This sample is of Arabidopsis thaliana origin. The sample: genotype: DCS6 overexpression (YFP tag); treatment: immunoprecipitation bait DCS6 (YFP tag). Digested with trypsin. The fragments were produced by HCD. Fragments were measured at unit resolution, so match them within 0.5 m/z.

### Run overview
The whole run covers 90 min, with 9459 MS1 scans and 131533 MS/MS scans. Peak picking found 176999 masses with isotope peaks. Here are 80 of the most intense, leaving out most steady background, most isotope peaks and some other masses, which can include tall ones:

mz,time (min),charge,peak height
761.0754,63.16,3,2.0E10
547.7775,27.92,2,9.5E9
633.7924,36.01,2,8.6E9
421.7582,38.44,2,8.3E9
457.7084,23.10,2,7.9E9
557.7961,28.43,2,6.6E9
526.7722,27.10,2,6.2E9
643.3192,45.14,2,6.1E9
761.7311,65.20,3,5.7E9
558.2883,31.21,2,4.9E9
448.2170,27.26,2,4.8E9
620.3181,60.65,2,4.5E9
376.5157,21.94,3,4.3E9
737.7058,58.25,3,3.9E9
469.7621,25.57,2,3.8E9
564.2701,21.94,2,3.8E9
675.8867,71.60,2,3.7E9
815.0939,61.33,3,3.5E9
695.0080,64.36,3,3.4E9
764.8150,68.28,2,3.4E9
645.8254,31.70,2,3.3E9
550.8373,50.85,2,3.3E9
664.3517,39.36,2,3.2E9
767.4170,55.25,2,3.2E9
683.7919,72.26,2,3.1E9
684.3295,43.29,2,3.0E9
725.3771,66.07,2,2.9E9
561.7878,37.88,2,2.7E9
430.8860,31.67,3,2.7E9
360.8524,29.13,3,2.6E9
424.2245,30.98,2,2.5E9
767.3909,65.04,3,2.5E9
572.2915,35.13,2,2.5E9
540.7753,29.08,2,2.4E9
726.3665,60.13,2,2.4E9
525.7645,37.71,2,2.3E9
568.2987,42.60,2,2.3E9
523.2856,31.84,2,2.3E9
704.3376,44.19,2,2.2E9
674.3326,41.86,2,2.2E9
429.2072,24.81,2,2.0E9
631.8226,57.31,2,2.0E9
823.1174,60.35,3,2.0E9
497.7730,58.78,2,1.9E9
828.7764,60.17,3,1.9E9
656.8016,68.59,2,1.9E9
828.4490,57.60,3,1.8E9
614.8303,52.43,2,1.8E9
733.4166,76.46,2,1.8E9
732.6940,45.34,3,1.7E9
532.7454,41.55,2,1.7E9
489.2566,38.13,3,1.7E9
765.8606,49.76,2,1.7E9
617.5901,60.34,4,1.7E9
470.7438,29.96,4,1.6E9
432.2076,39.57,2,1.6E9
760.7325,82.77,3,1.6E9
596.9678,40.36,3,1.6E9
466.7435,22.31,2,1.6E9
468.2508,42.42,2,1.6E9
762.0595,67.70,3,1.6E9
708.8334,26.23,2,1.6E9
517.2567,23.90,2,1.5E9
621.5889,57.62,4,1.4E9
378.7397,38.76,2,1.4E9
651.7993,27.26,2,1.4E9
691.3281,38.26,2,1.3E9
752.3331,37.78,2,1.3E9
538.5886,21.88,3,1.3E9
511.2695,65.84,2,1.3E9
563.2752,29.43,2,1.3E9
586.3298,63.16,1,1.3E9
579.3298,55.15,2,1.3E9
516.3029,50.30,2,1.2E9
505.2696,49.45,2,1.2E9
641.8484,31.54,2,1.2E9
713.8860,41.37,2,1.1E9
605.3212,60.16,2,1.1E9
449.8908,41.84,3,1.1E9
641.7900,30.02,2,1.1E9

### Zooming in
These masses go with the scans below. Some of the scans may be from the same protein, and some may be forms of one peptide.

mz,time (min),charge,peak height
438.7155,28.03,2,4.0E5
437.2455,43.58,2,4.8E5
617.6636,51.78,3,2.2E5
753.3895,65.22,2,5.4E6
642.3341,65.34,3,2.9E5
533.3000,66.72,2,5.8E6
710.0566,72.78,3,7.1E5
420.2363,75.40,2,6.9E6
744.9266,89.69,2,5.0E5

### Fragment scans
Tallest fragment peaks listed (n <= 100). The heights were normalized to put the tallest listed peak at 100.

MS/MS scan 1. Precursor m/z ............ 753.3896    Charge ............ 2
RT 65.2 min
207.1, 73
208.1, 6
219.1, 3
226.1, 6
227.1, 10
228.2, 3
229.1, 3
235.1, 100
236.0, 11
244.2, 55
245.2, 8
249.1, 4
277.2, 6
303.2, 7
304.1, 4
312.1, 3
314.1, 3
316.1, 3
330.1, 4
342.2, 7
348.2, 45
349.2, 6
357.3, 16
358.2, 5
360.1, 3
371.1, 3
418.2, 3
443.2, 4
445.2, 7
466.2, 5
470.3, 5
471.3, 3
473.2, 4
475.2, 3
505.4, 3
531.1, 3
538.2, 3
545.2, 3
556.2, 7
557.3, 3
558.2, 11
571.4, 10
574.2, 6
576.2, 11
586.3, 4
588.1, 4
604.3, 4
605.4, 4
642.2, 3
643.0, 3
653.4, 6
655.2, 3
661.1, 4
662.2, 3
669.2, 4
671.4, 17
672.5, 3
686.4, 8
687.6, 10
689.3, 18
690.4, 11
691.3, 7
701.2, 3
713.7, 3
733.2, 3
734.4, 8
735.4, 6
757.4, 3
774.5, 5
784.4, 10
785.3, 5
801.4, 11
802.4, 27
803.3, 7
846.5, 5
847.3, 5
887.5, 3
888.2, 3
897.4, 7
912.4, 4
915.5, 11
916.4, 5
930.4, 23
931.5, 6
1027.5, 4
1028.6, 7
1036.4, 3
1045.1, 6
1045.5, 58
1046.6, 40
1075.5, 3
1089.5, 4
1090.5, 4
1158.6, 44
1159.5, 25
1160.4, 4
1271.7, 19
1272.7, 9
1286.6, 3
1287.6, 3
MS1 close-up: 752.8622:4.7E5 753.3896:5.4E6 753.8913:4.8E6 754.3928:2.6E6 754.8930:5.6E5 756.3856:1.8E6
Proposed sequence: AYLLDEDDTLLPK (prob. 99%)
Interpreted peaks: 207.1 = a2, 226.1 = y2-H2O, 227.1 = y2-NH3, 235.1 = b2, 244.2 = y2, 348.2 = b3, 357.3 = y3, 358.2 = y3+i, 443.2 = b4-H2O, 470.3 = y4, 558.2 = b5-H2O, 571.4 = y5, 576.2 = b5, 686.4 = y6, 784.4 = y7-NH3, 785.3 = y7-NH3+i, 801.4 = y7, 802.4 = b7-H2O, 803.3 = b7-H2O+i, 912.4 = y8-H2O, 930.4 = y8, 931.5 = y8+i, 1027.5 = y9-H2O, 1036.4 = b9, 1045.5 = y9, 1046.6 = y9+i, 1158.6 = y10, 1159.5 = y10+i, 1271.7 = y11, 1272.7 = y11+i

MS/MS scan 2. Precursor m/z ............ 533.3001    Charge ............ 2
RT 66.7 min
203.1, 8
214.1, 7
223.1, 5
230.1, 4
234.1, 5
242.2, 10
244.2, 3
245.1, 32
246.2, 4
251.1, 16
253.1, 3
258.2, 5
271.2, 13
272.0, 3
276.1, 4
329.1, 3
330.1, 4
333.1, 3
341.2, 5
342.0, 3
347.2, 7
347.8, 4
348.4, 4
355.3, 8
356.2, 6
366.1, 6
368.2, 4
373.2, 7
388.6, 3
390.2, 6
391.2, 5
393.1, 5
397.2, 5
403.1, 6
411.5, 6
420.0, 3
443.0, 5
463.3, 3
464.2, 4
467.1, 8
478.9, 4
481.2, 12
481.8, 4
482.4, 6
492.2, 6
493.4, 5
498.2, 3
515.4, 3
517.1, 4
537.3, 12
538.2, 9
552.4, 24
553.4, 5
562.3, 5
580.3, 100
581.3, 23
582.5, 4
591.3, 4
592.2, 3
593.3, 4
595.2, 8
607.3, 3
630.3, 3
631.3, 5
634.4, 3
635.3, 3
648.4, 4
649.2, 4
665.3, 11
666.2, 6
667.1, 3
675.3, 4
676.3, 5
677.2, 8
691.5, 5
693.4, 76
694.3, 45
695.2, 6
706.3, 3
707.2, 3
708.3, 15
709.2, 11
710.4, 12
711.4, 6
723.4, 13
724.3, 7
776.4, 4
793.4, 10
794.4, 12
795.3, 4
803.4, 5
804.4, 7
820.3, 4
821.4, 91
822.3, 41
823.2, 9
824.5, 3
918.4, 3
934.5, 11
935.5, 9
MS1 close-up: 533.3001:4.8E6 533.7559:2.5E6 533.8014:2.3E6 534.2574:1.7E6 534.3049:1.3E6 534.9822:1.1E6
Proposed sequence: LHDDVLQIL (prob. 99%)
Interpreted peaks: 223.1 = a2, 245.1 = y2, 251.1 = b2, 355.3 = y3-H2O, 366.1 = b3, 373.2 = y3, 463.3 = b4-H2O, 481.2 = b4, 562.3 = b5-H2O, 580.3 = b5, 581.3 = b5+i, 665.3 = a6, 693.4 = b6, 694.3 = b6+i, 793.4 = a7, 803.4 = b7-H2O, 804.4 = b7-NH3, 821.4 = b7, 822.3 = b7+i, 934.5 = b8

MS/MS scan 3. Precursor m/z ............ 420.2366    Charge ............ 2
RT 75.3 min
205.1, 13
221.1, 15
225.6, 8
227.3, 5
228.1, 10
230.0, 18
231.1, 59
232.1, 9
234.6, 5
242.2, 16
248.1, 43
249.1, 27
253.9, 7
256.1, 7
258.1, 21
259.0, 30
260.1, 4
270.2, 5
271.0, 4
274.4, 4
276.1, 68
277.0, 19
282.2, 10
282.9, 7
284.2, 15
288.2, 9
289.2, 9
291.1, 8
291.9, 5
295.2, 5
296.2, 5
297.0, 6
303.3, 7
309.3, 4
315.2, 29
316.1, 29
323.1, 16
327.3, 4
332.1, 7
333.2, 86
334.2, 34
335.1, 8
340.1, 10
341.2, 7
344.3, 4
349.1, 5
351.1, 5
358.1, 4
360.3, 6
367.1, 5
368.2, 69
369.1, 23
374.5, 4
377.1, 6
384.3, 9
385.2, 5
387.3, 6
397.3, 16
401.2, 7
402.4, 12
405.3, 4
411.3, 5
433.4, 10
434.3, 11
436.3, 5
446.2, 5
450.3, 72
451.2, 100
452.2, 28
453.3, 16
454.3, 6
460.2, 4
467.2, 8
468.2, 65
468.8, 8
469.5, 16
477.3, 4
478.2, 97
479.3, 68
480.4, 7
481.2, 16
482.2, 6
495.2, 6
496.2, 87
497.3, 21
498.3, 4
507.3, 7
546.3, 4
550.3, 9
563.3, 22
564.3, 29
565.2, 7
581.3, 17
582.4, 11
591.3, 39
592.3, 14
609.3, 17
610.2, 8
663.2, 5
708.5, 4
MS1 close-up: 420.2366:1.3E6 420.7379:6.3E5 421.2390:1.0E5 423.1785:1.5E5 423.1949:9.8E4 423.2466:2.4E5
Proposed sequence: no reliable match

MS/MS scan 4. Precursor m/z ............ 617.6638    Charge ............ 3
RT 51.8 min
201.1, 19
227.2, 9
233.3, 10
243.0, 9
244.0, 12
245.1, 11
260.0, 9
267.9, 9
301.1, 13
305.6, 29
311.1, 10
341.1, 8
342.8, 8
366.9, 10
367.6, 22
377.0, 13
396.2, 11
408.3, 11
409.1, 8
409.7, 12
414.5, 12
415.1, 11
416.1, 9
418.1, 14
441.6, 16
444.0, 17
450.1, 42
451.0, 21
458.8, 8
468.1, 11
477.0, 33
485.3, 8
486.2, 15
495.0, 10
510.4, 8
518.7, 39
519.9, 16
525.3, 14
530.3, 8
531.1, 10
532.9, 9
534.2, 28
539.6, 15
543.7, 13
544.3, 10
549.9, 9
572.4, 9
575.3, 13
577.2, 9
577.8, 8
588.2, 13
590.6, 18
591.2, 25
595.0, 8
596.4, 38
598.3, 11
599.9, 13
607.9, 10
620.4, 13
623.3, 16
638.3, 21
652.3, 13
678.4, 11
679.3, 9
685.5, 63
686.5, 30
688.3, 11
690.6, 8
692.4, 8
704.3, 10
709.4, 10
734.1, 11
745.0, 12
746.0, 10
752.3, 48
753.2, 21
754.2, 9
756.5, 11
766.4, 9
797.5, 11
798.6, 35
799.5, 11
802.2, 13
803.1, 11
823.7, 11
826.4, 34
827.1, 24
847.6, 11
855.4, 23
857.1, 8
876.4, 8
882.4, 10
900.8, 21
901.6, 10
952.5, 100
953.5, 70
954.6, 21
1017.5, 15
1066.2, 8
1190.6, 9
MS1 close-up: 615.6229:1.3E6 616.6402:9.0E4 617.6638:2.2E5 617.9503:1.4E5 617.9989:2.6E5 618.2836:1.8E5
Proposed sequence: SAAHGTLNM(ox)PGLSLAIGPK (prob. 99%)
Interpreted peaks: 244.0 = y2, 301.1 = y3, 450.1 = b9²⁺, 477.0 = y10²⁺, 485.3 = y5, 525.3 = b6, 598.3 = y6, 638.3 = b7, 685.5 = y7, 686.5 = y7+i, 752.3 = b8, 753.2 = b8+i, 798.6 = y8, 799.5 = y8+i, 882.4 = y18²⁺ or b9-NH3, 952.5 = y10, 953.5 = y10+i

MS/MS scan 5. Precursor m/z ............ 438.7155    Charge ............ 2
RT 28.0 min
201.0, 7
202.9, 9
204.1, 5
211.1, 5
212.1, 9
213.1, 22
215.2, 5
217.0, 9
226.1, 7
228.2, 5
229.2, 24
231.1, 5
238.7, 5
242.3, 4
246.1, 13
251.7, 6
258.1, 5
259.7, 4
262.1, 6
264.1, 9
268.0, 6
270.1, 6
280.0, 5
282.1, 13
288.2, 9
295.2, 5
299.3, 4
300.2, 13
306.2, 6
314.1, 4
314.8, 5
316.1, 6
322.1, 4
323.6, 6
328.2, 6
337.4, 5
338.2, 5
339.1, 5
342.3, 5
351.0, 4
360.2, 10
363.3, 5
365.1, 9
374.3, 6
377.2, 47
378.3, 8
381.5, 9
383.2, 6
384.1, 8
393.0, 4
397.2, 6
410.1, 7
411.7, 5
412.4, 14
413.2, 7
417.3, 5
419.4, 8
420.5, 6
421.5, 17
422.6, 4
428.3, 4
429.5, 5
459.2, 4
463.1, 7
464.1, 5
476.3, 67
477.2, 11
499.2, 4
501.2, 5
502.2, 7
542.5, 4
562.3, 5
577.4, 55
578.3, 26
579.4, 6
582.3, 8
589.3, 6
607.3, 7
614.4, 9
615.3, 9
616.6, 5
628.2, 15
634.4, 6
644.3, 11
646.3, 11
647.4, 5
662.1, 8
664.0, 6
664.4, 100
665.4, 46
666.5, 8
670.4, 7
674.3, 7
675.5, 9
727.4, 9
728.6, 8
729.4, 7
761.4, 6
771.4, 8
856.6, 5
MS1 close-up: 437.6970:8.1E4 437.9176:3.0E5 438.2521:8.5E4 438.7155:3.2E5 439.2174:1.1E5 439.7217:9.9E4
Proposed sequence: DPSTVMAR (prob. 99%)
Interpreted peaks: 213.1 = b2, 229.2 = y2-NH3, 246.1 = y2, 282.1 = b3-H2O, 300.2 = b3, 360.2 = y3-NH3, 377.2 = y3, 378.3 = y3+i, 381.5 = y7²⁺, 383.2 = b4-H2O, 459.2 = y4-NH3, 476.3 = y4, 477.2 = y4+i, 577.4 = y5, 578.3 = y5+i, 646.3 = y6-H2O, 664.4 = y6, 665.4 = y6+i, 761.4 = y7

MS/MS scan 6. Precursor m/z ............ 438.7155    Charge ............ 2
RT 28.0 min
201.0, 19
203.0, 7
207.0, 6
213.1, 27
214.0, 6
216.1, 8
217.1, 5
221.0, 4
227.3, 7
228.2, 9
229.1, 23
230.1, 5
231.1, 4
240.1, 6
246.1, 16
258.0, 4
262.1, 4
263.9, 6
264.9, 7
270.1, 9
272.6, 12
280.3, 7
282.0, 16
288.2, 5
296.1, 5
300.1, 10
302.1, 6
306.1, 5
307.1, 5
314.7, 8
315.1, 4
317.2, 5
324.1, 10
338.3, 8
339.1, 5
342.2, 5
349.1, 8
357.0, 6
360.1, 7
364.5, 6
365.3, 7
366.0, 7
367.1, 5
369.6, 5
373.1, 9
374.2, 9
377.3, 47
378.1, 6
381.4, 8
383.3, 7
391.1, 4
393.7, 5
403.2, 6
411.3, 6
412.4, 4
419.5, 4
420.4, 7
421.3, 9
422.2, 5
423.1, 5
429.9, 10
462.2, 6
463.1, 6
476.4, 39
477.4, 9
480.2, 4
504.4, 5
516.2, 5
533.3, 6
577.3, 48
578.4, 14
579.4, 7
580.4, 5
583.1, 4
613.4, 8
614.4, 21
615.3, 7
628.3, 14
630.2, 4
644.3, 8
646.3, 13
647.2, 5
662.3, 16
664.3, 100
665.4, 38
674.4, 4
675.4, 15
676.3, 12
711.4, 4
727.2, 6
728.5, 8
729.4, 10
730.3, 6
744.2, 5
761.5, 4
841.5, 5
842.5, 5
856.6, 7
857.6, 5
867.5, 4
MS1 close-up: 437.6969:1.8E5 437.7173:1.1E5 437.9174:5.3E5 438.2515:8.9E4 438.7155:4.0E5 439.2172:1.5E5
Same precursor as scan 5 and at about the same time. The peaks in common include scan 5's b3, y2, y3, y4, y5, y6, y7 and y7²⁺.
Proposed sequence: DPSTVMAR (prob. 99%)
Interpreted peaks: 213.1 = b2, 228.2 = y2-H2O, 229.1 = y2-NH3, 246.1 = y2, 300.1 = b3, 377.3 = y3, 378.1 = y3+i, 381.4 = y7²⁺, 429.9 = precursor-H2O²⁺, 476.4 = y4, 477.4 = y4+i, 577.3 = y5, 578.4 = y5+i, 646.3 = y6-H2O, 647.2 = y6-H2O+i, 664.3 = y6, 665.4 = y6+i, 761.5 = y7

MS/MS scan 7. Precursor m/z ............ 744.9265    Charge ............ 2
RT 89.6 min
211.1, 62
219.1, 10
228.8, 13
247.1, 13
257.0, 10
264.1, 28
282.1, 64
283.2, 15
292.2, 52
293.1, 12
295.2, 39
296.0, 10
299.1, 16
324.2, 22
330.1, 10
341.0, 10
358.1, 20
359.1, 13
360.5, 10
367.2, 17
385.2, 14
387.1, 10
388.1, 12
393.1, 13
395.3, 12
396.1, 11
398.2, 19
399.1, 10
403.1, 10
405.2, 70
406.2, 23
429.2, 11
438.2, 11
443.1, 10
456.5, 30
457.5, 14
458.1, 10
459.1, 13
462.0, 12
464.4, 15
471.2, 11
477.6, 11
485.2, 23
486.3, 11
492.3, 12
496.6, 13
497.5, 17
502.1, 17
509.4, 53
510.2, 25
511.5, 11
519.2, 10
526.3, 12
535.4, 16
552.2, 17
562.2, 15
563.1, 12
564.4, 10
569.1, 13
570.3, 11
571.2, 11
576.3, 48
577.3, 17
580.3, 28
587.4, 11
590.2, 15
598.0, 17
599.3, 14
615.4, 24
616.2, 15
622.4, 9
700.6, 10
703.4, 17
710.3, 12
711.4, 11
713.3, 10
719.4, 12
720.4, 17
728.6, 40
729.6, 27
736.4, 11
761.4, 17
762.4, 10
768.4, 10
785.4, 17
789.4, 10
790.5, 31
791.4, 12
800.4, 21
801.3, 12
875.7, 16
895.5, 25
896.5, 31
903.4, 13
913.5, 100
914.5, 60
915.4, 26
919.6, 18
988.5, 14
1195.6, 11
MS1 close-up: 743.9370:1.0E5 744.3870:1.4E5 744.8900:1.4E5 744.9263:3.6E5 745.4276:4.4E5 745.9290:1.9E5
Proposed sequence: QYIPLLGQPIALY (prob. 99%)
Interpreted peaks: 264.1 = a2, 292.2 = b2, 295.2 = y2, 388.1 = b3-NH3, 405.2 = b3, 406.2 = b3+i, 485.2 = b4-NH3, 576.3 = y5, 577.3 = y5+i, 587.4 = a5, 615.4 = b5, 728.6 = b6, 761.4 = y7, 762.4 = y7+i, 768.4 = b7-NH3, 785.4 = b7, 896.5 = b8-NH3, 913.5 = b8, 914.5 = b8+i

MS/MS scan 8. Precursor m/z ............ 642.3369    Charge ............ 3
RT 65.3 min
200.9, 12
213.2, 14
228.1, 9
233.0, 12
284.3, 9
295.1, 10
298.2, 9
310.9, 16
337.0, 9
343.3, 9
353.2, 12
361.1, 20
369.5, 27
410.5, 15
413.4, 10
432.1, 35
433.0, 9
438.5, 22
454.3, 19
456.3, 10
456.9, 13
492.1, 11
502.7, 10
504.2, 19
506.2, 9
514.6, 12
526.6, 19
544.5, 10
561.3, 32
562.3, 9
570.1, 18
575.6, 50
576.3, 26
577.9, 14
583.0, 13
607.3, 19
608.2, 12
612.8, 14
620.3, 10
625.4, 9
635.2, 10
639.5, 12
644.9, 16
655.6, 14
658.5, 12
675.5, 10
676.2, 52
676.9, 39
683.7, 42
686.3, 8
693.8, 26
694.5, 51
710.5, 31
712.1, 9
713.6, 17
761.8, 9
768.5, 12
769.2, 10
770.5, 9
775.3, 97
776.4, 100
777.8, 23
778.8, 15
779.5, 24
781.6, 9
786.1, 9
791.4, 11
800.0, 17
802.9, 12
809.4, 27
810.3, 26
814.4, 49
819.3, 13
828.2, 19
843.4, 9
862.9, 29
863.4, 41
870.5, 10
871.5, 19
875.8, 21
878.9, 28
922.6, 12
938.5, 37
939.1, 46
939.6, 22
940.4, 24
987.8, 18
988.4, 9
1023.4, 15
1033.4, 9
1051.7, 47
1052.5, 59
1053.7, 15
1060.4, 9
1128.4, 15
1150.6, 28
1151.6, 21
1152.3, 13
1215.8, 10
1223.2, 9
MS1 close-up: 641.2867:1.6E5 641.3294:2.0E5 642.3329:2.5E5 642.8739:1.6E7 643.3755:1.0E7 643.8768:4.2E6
Proposed sequence: KVGPEGGLAELVVDEAEGR (prob. 99%)
Interpreted peaks: 228.1 = b2, 361.1 = y3, 432.1 = y4, 433.0 = y4+i, 561.3 = y5, 562.3 = y5+i, 575.6 = b12²⁺, 607.3 = b7-H2O, 625.4 = b7 or b13²⁺, 676.2 = y6, 775.3 = y7, 809.4 = b9, 875.8 = b18²⁺, 938.5 = b10, 1051.7 = b11, 1150.6 = b12, 1151.6 = b12+i

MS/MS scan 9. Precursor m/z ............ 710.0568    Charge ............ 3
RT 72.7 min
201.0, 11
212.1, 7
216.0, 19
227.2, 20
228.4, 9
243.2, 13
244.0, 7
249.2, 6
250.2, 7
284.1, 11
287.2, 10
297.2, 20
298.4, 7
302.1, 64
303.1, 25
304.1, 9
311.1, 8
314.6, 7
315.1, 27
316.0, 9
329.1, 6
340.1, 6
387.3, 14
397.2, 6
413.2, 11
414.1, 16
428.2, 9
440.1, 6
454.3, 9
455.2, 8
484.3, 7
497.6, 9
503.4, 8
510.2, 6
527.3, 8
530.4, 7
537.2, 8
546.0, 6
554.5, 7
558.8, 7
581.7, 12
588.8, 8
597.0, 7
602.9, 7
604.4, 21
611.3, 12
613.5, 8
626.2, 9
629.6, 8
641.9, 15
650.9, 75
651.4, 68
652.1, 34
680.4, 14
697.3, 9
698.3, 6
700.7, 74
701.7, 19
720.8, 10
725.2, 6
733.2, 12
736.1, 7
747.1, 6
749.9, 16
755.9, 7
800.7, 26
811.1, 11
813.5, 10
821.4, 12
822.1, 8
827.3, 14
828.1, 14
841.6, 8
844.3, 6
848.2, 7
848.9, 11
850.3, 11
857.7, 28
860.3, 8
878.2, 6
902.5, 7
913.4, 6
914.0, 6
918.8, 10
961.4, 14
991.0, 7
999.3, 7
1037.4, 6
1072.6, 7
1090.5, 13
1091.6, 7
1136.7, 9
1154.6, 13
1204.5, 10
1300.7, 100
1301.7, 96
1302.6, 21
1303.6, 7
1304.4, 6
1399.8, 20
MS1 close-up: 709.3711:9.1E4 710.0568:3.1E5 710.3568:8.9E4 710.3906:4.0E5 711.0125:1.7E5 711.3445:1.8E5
Proposed sequence: MGLINTVVPLEDLEKETVK (prob. 99%)
Interpreted peaks: 284.1 = b3-H2O, 302.1 = b3, 397.2 = b4-H2O, 454.3 = b9-H2O²⁺, 546.0 = y9²⁺, 604.4 = y5, 641.9 = b12²⁺ or y11-H2O²⁺, 650.9 = y11²⁺, 700.7 = y12²⁺, 733.2 = y6, 749.9 = y13²⁺, 800.7 = y14²⁺, 827.3 = b15²⁺, 857.7 = y15²⁺, 914.0 = y16²⁺, 961.4 = y8, 999.3 = y18²⁺, 1090.5 = y9, 1091.6 = y9+i, 1300.7 = y11, 1301.7 = y11+i, 1399.8 = y12

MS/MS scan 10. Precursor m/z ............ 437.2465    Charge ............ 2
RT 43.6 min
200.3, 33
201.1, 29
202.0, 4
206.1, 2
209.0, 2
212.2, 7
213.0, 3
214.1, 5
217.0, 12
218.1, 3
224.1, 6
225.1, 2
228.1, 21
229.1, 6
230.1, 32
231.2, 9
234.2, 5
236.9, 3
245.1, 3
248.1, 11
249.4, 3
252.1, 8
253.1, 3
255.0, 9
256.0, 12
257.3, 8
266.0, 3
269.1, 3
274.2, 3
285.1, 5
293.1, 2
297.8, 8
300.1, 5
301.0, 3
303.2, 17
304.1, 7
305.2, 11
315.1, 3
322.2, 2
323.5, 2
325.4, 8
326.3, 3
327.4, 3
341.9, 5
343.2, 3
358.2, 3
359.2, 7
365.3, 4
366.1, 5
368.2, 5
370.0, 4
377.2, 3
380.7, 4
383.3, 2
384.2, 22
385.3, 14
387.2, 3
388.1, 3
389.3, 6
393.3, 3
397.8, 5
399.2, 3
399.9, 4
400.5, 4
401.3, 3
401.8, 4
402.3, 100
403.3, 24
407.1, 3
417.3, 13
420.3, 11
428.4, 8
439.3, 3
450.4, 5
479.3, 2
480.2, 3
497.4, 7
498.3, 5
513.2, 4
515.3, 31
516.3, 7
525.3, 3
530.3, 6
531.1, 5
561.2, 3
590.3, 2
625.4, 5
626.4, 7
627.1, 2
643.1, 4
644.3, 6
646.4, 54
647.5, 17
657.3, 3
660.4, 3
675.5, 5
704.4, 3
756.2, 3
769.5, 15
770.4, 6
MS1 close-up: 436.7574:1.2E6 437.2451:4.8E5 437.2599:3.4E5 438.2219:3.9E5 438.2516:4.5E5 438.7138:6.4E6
Proposed sequence: NLMLPGTK (prob. 99%)
Interpreted peaks: 200.3 = a2, 228.1 = b2, 248.1 = y2, 305.2 = y3, 359.2 = b3, 384.2 = y4-H2O, 402.3 = y4, 403.3 = y4+i, 428.4 = precursor-H2O²⁺, 515.3 = y5, 516.3 = y5+i, 626.4 = b6, 646.4 = y6, 647.5 = y6+i

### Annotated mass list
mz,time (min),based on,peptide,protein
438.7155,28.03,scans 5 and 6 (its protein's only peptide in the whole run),DPSTVMAR,PLMT (rests on one peptide)
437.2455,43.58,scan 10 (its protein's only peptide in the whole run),NLMLPGTK,ASY2 (rests on one peptide)
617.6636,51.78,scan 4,SAAHGTLNM(ox)PGLSLAIGPK,GRV2
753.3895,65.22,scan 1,AYLLDEDDTLLPK,GLU1
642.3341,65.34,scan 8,KVGPEGGLAELVVDEAEGR,SSL8
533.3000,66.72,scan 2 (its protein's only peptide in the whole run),LHDDVLQIL,ILA (A0A178W5M3) (rests on one peptide)
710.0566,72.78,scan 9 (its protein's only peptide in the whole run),MGLINTVVPLEDLEKETVK,MENB (rests on one peptide)
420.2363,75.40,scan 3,no label,-
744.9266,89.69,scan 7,QYIPLLGQPIALY,ISPD